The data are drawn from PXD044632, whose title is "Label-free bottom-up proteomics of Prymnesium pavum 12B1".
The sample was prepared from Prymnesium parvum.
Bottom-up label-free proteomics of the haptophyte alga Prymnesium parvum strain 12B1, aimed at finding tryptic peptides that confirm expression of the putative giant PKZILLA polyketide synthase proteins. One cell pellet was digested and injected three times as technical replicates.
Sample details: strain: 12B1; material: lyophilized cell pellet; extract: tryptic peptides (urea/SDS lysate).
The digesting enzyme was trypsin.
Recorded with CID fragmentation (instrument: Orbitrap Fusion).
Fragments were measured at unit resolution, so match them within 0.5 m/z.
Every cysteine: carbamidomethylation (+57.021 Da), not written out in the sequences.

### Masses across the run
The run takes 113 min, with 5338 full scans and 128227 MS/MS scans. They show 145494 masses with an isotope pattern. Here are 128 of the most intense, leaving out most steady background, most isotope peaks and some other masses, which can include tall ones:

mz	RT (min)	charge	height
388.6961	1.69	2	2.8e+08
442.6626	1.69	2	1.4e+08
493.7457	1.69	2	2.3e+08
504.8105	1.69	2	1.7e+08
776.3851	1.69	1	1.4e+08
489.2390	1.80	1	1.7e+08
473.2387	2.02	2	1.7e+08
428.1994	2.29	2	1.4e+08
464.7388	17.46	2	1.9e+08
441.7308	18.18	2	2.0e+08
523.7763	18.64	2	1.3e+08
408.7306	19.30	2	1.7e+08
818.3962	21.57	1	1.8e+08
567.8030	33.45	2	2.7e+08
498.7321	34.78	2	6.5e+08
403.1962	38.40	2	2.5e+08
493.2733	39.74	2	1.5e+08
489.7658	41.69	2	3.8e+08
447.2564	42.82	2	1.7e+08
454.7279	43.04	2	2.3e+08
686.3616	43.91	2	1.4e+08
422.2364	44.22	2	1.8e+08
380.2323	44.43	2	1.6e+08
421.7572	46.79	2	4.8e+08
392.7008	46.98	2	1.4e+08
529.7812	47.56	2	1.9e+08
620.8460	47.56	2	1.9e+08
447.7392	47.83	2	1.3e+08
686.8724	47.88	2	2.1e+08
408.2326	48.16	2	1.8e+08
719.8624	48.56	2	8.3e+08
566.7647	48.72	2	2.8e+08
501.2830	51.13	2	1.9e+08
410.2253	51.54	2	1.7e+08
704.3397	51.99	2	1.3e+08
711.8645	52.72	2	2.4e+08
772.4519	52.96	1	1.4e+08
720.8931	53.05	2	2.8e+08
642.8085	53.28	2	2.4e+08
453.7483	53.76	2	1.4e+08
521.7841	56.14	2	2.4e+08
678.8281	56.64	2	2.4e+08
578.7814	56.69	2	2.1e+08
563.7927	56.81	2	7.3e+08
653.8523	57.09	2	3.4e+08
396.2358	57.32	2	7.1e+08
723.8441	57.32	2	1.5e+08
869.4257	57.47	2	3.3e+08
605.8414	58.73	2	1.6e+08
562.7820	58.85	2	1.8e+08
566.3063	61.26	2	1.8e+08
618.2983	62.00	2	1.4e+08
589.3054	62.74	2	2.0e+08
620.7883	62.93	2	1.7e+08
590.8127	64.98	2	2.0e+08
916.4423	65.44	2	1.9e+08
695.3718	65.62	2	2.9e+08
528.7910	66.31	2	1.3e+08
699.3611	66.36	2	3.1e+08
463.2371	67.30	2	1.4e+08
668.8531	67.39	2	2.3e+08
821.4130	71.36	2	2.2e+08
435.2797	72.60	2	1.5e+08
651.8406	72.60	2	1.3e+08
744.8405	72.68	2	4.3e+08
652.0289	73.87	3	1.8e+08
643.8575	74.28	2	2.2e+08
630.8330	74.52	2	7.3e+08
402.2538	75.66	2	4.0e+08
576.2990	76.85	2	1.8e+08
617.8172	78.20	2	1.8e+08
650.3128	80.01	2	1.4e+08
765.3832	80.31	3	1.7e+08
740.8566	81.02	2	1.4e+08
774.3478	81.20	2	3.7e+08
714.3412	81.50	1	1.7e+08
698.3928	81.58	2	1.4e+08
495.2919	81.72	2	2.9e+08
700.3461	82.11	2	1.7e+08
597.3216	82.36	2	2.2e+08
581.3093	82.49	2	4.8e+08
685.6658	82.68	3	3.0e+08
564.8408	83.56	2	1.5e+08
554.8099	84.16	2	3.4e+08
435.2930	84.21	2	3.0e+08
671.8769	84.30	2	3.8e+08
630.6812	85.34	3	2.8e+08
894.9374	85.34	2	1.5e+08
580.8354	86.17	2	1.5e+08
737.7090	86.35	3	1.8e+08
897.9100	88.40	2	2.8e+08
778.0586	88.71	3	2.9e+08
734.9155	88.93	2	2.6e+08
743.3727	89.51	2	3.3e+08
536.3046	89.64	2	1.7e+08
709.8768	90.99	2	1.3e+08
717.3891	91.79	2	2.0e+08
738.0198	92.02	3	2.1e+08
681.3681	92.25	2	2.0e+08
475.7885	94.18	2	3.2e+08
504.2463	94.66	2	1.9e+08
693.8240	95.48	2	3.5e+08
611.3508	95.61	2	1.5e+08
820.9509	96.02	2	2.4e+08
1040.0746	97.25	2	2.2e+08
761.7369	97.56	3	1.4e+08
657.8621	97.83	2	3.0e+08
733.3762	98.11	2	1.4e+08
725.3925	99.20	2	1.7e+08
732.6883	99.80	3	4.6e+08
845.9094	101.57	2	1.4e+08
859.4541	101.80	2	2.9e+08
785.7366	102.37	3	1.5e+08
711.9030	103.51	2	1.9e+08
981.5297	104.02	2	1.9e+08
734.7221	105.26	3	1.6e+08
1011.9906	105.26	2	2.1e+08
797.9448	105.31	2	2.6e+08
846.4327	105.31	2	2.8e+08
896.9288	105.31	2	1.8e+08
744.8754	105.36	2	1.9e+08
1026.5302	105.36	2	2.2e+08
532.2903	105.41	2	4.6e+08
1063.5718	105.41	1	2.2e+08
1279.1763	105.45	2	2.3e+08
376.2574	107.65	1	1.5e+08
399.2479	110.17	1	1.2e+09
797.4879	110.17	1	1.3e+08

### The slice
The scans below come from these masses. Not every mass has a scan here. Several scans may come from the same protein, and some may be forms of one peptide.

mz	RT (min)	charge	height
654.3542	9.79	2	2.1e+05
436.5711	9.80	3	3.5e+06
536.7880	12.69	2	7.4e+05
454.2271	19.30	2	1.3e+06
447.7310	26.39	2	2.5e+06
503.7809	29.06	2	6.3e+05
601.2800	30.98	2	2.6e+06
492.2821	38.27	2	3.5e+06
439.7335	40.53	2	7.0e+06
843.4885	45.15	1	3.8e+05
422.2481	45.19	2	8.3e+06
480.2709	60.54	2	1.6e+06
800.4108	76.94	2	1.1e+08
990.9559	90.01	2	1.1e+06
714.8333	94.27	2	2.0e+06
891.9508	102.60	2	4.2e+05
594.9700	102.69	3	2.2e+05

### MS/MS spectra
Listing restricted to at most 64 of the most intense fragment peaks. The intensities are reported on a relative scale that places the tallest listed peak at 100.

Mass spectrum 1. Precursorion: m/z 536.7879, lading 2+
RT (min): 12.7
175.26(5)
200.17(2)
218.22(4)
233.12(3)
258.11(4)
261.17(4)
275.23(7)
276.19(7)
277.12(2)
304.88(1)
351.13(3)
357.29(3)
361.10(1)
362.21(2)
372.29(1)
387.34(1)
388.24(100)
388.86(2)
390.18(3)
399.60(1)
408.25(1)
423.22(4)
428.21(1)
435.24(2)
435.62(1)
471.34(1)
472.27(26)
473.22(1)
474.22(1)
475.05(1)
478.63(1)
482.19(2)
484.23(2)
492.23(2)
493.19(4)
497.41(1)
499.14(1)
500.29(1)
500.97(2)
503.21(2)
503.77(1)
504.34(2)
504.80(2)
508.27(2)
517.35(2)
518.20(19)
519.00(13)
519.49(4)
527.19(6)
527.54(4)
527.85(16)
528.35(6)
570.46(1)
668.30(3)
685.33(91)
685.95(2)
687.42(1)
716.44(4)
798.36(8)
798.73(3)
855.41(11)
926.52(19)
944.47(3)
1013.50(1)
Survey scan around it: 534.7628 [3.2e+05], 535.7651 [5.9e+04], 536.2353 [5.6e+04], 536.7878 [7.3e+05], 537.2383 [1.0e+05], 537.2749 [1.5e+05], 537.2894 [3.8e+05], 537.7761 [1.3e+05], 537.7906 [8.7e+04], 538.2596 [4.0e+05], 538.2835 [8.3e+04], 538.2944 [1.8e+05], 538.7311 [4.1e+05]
Ranking:
#1 RAEAAADIGAK	very strong
Interpreted peaks: y4 = 388.24; b7 = 685.33; b10 = 926.52; p-H2O^2+ = 527.85; b9 = 855.41; b8 = 798.36; y3 = 275.23; y8 = 716.44; y3-NH3 = 258.11; y9^2+ = 423.22; y2 = 218.22; b3 = 357.29; b7-NH3 = 668.30; b5-NH3 = 482.19

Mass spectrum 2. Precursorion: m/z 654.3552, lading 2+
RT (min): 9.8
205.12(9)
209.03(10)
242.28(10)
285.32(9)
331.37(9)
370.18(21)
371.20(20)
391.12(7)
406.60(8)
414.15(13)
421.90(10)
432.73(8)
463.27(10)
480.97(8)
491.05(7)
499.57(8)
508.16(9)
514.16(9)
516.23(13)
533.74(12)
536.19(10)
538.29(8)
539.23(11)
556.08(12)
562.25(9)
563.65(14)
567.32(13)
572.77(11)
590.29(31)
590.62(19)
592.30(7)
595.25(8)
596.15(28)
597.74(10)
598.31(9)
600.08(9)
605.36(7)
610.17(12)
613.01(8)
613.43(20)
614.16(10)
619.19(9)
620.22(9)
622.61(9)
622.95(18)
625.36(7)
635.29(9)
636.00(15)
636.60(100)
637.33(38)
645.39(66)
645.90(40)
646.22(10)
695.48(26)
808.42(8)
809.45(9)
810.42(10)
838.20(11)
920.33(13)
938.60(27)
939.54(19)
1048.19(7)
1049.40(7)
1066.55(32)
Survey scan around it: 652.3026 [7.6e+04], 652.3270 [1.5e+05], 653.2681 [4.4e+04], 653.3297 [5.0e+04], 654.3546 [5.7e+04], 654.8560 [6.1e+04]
Ranking:
#1 IKQENPNLSHK	very strong
Interpreted peaks: p-H2O^2+ = 645.39; y9 = 1066.55; y8 = 938.60; y6 = 695.48; b3 = 370.18; b5 = 613.43; y8 isotope = 939.54; b2 = 242.28; y5 = 598.31; y7 = 809.45; b4 = 499.57; y9-NH3 = 1049.40

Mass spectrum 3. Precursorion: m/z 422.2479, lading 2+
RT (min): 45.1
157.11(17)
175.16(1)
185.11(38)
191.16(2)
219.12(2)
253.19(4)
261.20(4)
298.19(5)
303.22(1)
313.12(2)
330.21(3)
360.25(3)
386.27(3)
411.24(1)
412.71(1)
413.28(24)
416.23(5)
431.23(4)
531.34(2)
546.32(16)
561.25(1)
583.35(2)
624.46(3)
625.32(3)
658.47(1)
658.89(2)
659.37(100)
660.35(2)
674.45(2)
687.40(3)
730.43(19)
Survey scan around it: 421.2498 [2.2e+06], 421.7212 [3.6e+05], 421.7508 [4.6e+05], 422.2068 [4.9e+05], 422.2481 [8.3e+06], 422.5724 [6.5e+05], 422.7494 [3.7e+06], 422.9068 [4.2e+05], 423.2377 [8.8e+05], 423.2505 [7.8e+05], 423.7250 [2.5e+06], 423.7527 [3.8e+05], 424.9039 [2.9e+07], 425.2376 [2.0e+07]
Ranking:
#1 IALDAVGGK	very strong
Interpreted peaks: y7 = 659.37; b2 = 185.11; y8 = 730.43; a2 = 157.11; y6 = 546.32; b3 = 298.19; y3 = 261.20; y5 = 431.23; y7^2+ = 330.21; y4 = 360.25; b6 = 583.35; y7 isotope = 660.35

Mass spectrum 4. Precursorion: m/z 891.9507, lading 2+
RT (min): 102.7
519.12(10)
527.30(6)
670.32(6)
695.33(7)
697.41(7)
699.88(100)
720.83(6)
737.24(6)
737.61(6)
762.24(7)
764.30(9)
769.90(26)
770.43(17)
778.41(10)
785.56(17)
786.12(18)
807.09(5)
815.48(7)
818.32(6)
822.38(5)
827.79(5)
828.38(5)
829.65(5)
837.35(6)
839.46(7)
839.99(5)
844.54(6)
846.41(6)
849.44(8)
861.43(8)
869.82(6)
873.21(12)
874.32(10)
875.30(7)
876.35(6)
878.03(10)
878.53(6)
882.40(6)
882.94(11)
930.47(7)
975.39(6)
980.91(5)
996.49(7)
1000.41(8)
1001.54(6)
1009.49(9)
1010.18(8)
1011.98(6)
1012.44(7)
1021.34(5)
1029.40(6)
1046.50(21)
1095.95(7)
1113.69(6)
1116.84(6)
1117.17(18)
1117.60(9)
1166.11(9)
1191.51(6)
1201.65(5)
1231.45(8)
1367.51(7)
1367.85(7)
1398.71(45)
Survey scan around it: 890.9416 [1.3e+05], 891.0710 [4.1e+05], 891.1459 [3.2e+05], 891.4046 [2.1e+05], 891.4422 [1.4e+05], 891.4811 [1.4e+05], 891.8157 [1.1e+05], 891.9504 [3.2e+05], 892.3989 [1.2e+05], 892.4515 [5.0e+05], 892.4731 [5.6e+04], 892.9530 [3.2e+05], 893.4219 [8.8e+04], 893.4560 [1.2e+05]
Ranking:
#1 GVVEPPSAAMGELEAAVR	strong
Interpreted peaks: y14^2+ = 699.88; y14 = 1398.71; y10 = 1046.50; y7-NH3 = 770.43; p-H2O^2+ = 882.94; y15^2+ = 764.30; y11 = 1117.60; b11 = 996.49; b14 = 1367.51; y10-NH3 = 1029.40; b8 = 737.24; y9 = 975.39; y5-H2O = 527.30; y8 = 844.54

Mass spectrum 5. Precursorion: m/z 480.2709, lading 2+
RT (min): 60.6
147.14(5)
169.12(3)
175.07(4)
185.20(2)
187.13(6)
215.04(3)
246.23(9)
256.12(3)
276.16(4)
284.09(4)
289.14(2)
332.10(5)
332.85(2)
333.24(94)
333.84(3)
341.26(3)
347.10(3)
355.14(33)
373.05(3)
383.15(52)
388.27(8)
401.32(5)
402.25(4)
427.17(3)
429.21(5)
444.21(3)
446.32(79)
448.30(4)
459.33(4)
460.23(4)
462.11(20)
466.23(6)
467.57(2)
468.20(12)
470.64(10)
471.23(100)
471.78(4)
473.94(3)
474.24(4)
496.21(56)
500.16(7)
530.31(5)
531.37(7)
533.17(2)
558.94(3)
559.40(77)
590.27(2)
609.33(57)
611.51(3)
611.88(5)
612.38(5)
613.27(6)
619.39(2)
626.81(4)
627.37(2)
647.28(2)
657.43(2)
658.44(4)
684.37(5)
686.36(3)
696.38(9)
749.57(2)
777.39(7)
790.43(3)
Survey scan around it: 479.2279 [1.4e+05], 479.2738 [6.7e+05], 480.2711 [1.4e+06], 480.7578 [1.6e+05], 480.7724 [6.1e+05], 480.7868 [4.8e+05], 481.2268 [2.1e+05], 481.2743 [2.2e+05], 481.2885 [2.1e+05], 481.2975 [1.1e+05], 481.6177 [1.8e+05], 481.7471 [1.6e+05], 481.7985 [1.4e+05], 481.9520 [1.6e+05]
Ranking:
#1 EGDVLLSVK	very strong
Interpreted peaks: p-H2O^2+ = 471.23; y3 = 333.24; y4 = 446.32; y5 = 559.40; b6-H2O = 609.33; b5-H2O = 496.21; b4-H2O = 383.15; y2 = 246.23; b7-H2O = 696.38; b2 = 187.13; y1 = 147.14; b4 = 401.32; b3-H2O = 284.09; y6 = 658.44; b2-H2O = 169.12; b6 = 627.37

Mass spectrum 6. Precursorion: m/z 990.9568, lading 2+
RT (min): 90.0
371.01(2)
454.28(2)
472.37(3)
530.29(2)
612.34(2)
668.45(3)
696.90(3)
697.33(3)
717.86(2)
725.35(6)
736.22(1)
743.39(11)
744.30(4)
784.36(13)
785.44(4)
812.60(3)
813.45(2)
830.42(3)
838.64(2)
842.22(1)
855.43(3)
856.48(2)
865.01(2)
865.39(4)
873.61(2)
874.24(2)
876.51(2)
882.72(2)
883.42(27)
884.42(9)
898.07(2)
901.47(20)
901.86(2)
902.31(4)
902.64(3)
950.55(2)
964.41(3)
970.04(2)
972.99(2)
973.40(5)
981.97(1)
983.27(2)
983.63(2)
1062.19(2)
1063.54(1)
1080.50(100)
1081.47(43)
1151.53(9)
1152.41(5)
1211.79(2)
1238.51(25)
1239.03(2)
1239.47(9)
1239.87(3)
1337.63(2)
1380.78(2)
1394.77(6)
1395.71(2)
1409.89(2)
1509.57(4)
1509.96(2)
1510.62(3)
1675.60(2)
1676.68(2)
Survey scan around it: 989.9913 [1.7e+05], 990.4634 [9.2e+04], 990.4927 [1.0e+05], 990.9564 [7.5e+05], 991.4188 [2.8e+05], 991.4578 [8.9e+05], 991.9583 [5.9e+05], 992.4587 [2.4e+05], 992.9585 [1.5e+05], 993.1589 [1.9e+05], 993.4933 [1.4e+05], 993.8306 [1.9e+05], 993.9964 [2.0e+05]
Ranking:
#1 TAAEVDGVSAPPSMNFMTR	strong
Interpreted peaks: y9 = 1080.50; y9 isotope = 1081.47; b10-H2O = 883.42; y11 = 1238.51; b10 = 901.47; b8 = 743.39; b10-H2O isotope = 884.42; y10 = 1151.53; y13 = 1394.77; b8-H2O = 725.35; y10 isotope = 1152.41; b8 isotope = 744.30; y14 = 1509.57; b9 = 830.42; b5 = 472.37; y5 = 668.45; y13 isotope = 1395.71; y12 = 1337.63; y8 = 983.63; b5-H2O = 454.28

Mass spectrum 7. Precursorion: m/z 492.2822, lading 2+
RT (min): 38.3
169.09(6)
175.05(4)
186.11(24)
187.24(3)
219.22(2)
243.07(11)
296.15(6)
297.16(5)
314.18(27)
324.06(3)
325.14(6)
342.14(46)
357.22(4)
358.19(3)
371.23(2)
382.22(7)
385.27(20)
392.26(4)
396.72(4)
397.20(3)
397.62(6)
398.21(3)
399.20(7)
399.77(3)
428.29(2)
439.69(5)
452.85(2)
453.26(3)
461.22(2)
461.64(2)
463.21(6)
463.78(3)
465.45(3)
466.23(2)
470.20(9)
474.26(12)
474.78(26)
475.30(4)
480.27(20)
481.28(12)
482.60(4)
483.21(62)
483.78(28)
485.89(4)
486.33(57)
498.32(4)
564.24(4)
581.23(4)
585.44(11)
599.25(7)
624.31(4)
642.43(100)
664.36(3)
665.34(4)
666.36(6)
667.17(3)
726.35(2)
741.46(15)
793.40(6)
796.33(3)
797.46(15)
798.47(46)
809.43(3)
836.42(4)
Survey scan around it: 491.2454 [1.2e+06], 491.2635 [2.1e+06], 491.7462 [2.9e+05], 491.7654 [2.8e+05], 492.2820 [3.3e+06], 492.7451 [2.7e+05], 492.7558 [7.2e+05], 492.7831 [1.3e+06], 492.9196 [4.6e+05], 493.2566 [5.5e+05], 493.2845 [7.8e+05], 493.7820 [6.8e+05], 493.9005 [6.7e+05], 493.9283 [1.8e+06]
Ranking:
#1 GQGVGVTPIR	very strong
Interpreted peaks: y6 = 642.43; p-H2O^2+ = 483.21; y4 = 486.33; b4 = 342.14; y8 = 798.47; a4 = 314.18; b2 = 186.11; b6-H2O = 480.27; y3 = 385.27; y7 = 741.46; y5 = 585.44; b3 = 243.07; b7 = 599.25; b5-NH3 = 382.22; b5 = 399.20; b4-NH3 = 325.14; b2-NH3 = 169.09; y6-H2O = 624.31; b7-H2O = 581.23; b6 = 498.32; y1 = 175.05; b9 = 809.43

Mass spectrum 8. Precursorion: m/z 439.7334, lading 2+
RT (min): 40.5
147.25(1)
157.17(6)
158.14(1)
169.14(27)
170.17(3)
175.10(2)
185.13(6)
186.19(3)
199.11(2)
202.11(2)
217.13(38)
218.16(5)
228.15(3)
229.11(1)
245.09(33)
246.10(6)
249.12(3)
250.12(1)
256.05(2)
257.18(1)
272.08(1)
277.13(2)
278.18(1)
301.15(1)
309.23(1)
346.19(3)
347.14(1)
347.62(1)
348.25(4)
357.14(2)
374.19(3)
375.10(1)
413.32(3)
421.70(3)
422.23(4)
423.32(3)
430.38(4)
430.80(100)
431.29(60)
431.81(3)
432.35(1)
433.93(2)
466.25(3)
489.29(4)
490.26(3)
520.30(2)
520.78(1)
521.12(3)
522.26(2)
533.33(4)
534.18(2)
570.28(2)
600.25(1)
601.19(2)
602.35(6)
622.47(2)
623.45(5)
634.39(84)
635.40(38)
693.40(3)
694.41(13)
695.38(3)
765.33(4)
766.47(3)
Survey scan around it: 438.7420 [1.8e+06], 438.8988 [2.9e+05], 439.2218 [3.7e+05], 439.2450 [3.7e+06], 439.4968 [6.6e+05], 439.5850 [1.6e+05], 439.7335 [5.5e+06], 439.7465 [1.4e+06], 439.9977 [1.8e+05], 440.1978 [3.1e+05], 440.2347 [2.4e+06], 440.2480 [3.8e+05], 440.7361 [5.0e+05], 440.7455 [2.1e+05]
Ranking:
#1 LMTTDGLK	strong
Interpreted peaks: p-H2O^2+ = 430.80; y6 = 634.39; y6 isotope = 635.40; a2 = 217.13; b2 = 245.09; y7 = 765.33; y5 = 533.33; b3 = 346.19; y5 isotope = 534.18

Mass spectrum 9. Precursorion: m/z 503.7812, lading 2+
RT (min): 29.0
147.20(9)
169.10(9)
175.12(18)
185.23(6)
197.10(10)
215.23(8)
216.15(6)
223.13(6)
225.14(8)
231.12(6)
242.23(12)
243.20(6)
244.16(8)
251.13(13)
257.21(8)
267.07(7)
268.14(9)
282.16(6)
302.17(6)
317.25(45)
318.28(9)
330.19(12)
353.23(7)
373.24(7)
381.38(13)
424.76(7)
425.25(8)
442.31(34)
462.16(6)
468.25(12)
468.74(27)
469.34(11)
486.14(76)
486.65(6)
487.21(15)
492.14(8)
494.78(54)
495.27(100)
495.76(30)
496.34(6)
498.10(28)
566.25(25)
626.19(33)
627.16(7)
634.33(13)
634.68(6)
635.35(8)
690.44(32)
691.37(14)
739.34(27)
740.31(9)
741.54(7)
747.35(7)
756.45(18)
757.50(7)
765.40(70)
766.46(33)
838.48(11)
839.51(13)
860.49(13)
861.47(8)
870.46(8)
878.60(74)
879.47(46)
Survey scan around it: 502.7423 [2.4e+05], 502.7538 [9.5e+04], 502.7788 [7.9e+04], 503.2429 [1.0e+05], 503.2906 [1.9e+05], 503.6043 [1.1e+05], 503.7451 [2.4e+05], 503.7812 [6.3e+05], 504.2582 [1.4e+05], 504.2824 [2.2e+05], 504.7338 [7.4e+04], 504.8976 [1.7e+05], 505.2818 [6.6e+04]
Against scan 8, this peptide measures about 128.10 Da heavier. Shared peaks include that scan's y6 and y7. Shifted by that mass: scan 8's b2 to 373.24 (b3 here).
Ranking:
#1 KLMTTDGLK	very strong
Interpreted peaks: p-H2O^2+ = 495.27; y8 = 878.60; y7 = 765.40; y8 isotope = 879.47; y3 = 317.25; y7 isotope = 766.46; b6 = 690.44; b6 isotope = 691.37; y6 = 634.33; b8 = 860.49; b2 = 242.23; y1 = 147.20; b2-NH3 = 225.14; b3 = 373.24

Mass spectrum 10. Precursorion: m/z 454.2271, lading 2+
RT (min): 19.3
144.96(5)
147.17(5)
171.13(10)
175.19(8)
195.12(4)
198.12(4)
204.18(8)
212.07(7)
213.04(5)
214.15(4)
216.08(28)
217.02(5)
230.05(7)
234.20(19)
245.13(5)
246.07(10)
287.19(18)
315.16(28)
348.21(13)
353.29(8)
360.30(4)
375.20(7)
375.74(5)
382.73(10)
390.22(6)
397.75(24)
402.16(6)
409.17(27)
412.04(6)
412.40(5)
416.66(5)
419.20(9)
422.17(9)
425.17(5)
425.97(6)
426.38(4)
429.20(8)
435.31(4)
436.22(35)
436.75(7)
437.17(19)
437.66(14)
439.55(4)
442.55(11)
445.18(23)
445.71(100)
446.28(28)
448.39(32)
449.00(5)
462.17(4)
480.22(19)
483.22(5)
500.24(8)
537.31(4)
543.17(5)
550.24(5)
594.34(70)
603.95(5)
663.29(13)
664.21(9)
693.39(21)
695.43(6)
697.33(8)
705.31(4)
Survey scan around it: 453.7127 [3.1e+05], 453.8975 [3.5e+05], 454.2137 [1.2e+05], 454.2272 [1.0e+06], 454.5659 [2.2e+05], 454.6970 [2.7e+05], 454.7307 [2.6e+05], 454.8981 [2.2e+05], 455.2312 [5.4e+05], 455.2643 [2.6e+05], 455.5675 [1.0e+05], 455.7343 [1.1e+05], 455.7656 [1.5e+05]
Ranking: unidentified

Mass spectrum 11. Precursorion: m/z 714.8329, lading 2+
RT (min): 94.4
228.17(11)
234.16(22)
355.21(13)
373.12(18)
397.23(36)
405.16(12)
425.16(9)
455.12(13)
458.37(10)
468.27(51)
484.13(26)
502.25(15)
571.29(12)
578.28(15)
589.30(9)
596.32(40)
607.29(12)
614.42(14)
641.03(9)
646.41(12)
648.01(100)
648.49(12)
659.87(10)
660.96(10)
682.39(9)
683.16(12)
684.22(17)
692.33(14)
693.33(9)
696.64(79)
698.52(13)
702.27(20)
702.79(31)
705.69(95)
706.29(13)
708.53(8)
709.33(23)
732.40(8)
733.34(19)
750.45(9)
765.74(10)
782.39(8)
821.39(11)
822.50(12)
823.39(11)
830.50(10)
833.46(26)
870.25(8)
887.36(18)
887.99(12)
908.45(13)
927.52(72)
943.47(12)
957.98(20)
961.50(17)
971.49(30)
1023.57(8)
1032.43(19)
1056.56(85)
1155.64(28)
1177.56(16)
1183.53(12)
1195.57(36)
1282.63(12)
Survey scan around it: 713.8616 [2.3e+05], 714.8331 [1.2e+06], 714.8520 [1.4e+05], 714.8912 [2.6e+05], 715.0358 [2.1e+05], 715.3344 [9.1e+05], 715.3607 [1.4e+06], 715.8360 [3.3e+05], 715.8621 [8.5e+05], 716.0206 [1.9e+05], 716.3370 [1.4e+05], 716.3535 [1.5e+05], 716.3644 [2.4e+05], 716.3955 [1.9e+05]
Ranking:
#1 DGTVESMLQAYSK	very strong
Interpreted peaks: p-H2O^2+ = 705.69; y9 = 1056.56; y8 = 927.52; y4 = 468.27; y5 = 596.32; b11 = 1195.57; y3 = 397.23; y10 = 1155.64; b5-H2O = 484.13; b8 = 833.46; y6 = 709.33; y2 = 234.16; b7-H2O = 702.27; b10 = 1032.43; b4 = 373.12; b9 = 961.50; b11-H2O = 1177.56; b5 = 502.25; y5-H2O or y10^2+ = 578.28; a7 or y6-NH3 = 692.33; b4-H2O = 355.21; b12 = 1282.63; b6-H2O = 571.29; b9-H2O = 943.47; b6 = 589.30

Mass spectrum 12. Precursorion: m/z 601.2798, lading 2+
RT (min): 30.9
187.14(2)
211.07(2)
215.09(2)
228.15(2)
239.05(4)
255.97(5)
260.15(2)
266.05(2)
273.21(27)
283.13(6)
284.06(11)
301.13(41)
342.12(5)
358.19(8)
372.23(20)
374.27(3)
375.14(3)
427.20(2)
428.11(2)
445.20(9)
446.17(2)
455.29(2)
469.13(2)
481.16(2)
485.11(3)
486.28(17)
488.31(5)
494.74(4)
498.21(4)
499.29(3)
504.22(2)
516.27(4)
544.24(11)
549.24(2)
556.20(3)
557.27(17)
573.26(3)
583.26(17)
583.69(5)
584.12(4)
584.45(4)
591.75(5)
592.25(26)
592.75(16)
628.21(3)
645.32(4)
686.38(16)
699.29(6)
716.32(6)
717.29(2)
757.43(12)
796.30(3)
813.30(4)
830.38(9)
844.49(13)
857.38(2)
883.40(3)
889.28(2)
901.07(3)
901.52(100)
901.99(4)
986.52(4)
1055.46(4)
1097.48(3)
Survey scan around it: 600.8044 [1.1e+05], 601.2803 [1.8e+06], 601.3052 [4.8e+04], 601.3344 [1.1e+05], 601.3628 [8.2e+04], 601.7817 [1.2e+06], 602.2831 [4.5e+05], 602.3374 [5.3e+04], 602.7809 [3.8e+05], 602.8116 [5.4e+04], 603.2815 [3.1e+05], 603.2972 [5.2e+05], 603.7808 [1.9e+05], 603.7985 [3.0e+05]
Ranking:
#1 NWGSAEANPQK	very strong
Interpreted peaks: y9 = 901.52; b2 = 301.13; a2 = 273.21; p-H2O^2+ = 592.25; y3 = 372.23; y4 = 486.28; y5 = 557.27; y6 = 686.38; y8 = 844.49; y7 = 757.43; y10^2+ = 544.24; b2-NH3 = 284.06; b4 = 445.20; b8 = 830.38; b3 = 358.19; b2-H2O = 283.13; b7-NH3 = 699.29; b7 = 716.32; a5 = 488.31; b5 = 516.27; b6 = 645.32; b8-NH3 = 813.30; b10 = 1055.46; b5-H2O = 498.21; b6-NH3 = 628.21; y9-H2O = 883.40; b4-H2O = 427.20; b4 isotope = 446.17; b7 isotope = 717.29

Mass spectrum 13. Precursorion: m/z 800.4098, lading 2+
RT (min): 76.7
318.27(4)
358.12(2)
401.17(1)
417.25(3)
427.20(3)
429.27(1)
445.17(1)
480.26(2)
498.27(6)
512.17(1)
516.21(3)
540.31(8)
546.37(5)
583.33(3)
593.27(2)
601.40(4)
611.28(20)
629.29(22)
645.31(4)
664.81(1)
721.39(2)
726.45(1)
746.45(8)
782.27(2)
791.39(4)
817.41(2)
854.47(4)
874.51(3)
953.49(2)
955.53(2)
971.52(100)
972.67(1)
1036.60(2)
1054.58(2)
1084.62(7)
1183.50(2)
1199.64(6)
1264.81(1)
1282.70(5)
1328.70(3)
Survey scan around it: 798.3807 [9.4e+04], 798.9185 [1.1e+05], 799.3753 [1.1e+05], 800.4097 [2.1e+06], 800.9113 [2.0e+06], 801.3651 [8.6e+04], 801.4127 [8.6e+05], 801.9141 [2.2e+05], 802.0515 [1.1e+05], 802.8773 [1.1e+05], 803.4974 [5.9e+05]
Ranking:
#1 GGGSIGSLFPAAAPAGGGR	weak
#2 GGGSIGSLPFAAAPAGGGR	very weak
Two adjacent residues could be the other way round.
Interpreted peaks, assuming the first: y11 = 971.52; b8 = 629.29; b8-H2O = 611.28; y12 = 1084.62; b7-H2O = 498.27; a8 = 601.40; p-H2O^2+ = 791.39; b7 = 516.21; y5 = 417.25; y11 isotope = 972.67

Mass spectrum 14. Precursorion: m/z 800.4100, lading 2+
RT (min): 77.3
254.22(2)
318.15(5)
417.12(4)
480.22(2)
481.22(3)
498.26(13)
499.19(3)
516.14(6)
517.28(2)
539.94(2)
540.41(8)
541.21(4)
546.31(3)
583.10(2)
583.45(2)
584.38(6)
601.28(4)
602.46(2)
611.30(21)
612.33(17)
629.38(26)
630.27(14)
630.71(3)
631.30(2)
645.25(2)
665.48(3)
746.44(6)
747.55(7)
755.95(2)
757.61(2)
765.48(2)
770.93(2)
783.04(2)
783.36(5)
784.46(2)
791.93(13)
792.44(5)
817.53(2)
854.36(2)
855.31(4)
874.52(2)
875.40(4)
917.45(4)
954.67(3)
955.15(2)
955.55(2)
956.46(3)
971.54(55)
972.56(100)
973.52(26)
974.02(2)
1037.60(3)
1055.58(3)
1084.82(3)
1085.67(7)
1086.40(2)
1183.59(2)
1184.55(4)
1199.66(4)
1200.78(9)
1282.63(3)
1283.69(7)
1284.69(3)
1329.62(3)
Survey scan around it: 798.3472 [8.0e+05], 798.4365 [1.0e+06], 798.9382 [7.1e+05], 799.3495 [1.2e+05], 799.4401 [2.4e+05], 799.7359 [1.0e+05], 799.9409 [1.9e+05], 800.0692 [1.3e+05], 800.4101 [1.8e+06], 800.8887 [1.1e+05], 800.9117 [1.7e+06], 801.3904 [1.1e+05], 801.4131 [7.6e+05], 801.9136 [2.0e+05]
Ranking: none found

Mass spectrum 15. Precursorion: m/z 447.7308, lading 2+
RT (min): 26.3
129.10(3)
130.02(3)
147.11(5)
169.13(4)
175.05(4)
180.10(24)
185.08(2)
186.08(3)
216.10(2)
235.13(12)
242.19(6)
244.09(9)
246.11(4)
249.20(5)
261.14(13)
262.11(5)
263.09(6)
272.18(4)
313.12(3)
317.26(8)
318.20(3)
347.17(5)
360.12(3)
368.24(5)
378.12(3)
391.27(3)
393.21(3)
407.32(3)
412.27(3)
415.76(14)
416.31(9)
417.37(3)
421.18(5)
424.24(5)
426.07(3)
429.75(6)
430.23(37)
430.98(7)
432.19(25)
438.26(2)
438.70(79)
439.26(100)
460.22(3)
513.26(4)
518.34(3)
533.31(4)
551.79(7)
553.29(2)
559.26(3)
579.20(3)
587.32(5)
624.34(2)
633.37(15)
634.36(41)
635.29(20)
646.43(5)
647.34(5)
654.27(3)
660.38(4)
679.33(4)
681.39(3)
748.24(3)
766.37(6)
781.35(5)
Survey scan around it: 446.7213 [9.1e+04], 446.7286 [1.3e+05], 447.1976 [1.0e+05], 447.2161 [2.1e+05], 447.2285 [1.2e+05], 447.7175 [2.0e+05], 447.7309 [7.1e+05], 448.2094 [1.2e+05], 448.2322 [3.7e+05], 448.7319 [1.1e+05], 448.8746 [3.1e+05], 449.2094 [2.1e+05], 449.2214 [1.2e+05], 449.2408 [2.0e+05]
Relative to scan 8, this peptide measures about 15.99 Da heavier. The peaks in common include scan 8's y5 and y6. Moved by the same mass: scan 8's b2 to 261.14, y7 to 781.35.
Ranking:
#1 LM[+15.9949]TTDGLK	very strong
Interpreted peaks: p-H2O^2+ = 438.70; y6 = 634.36; y4 = 432.19; b6 = 635.29; b2 = 261.14; b2-NH3 = 244.09; y3 = 317.26; y2-H2O = 242.19; y1 = 147.11; y7 = 781.35; y5 = 533.31; y1-H2O = 129.10

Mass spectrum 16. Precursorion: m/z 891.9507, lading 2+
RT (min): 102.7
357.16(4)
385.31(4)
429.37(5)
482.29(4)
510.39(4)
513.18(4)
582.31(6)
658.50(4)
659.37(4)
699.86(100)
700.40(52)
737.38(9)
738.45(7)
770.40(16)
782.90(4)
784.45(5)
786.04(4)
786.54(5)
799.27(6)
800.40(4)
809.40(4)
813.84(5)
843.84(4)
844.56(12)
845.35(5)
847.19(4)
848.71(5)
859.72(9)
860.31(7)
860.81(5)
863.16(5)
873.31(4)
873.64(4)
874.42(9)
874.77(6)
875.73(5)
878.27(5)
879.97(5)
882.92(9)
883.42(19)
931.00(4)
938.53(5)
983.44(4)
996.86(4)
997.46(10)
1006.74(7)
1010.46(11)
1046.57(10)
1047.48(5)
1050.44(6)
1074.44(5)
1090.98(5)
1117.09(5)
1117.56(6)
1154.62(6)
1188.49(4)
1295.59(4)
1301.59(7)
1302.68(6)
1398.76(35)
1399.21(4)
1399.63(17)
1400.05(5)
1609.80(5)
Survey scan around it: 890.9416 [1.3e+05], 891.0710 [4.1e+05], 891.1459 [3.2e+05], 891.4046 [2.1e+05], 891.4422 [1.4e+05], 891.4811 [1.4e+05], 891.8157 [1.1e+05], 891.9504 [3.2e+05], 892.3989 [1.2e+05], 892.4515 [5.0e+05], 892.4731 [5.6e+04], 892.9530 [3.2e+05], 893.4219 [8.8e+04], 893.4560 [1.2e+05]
The same precursor as scan 4 and at about the same time. The peaks in common include scan 4's b8, y8, y10, y11, y14 and y14^2+.
Ranking:
#1 GVVEPPSAAMGELEAAVR	very strong
Interpreted peaks: y14^2+ = 699.86; y14 = 1398.76; y7-NH3 = 770.40; y8 = 844.56; y10 = 1046.57; b8 = 737.38; p-H2O^2+ = 882.92; y13 = 1301.59; y13 isotope = 1302.68; y11 = 1117.56; y10 isotope = 1047.48; y16-NH3 = 1609.80; a4 = 357.16; b5 = 482.29; b4 = 385.31; y6 = 658.50

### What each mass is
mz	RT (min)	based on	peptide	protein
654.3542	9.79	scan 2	IKQENPNLSHK	YABBY protein C-terminal domain-containing protein (A0AB34J975)
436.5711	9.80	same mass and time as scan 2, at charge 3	IKQENPNLSHK	YABBY protein C-terminal domain-containing protein (A0AB34J975)
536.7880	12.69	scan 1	RAEAAADIGAK	Uncharacterized protein (A0AB34JGN7)
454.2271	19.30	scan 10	unknown	-
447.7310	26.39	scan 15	LM[+15.9949]TTDGLK	Sugar phosphate transporter domain-containing protein (A0AB34J6Q9)
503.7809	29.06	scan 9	KLMTTDGLK	Sugar phosphate transporter domain-containing protein (A0AB34J6Q9)
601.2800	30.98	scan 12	NWGSAEANPQK	YABBY protein C-terminal domain-containing protein (A0AB34J975)
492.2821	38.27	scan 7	GQGVGVTPIR	Beta-mannosidase (A0AB34J5U7)
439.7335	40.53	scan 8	LMTTDGLK	Sugar phosphate transporter domain-containing protein (A0AB34J6Q9)
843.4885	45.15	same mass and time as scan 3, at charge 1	IALDAVGGK	Sugar phosphate transporter domain-containing protein (A0AB34J6Q9)
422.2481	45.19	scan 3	IALDAVGGK	Sugar phosphate transporter domain-containing protein (A0AB34J6Q9)
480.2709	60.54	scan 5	EGDVLLSVK	Calmodulin (A0AB34JFT2)
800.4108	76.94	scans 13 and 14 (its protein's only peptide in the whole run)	GGGSIGSLFPAAAPAGGGR (only a guess)	DNA topoisomerase (A0AB34JB64), if the peptide is right (rests on one peptide)
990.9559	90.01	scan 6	TAAEVDGVSAPPSMNFMTR	Uncharacterized protein (A0AB34JL80)
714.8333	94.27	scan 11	DGTVESMLQAYSK	Uncharacterized protein (A0AB34JL80)
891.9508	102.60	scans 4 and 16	GVVEPPSAAMGELEAAVR	Uncharacterized protein (A0AB34JGN7)
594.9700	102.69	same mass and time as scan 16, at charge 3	GVVEPPSAAMGELEAAVR	Uncharacterized protein (A0AB34JGN7)

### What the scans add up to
- Scans 1, 4 and 16: 2 peptides of Uncharacterized protein (AB1Y20_022297, A0AB34JGN7). These scans cover residues 129-146 and 260-270 of its 327 residues.
- Scans 2 and 12: 2 peptides of YABBY protein C-terminal domain-containing protein (AB1Y20_002657, A0AB34J975). These scans cover residues 280-290 and 299-309 of its 379 residues.
- Scans 3, 8, 9 and 15: 3 peptides of Sugar phosphate transporter domain-containing protein (AB1Y20_005503, A0AB34J6Q9). These scans cover residues 30-38 and 197-205 of its 341 residues.
- Scans 6 and 11: 2 peptides of Uncharacterized protein (AB1Y20_021786, A0AB34JL80). These scans cover residues 20-38 and 104-116 of its 116 residues.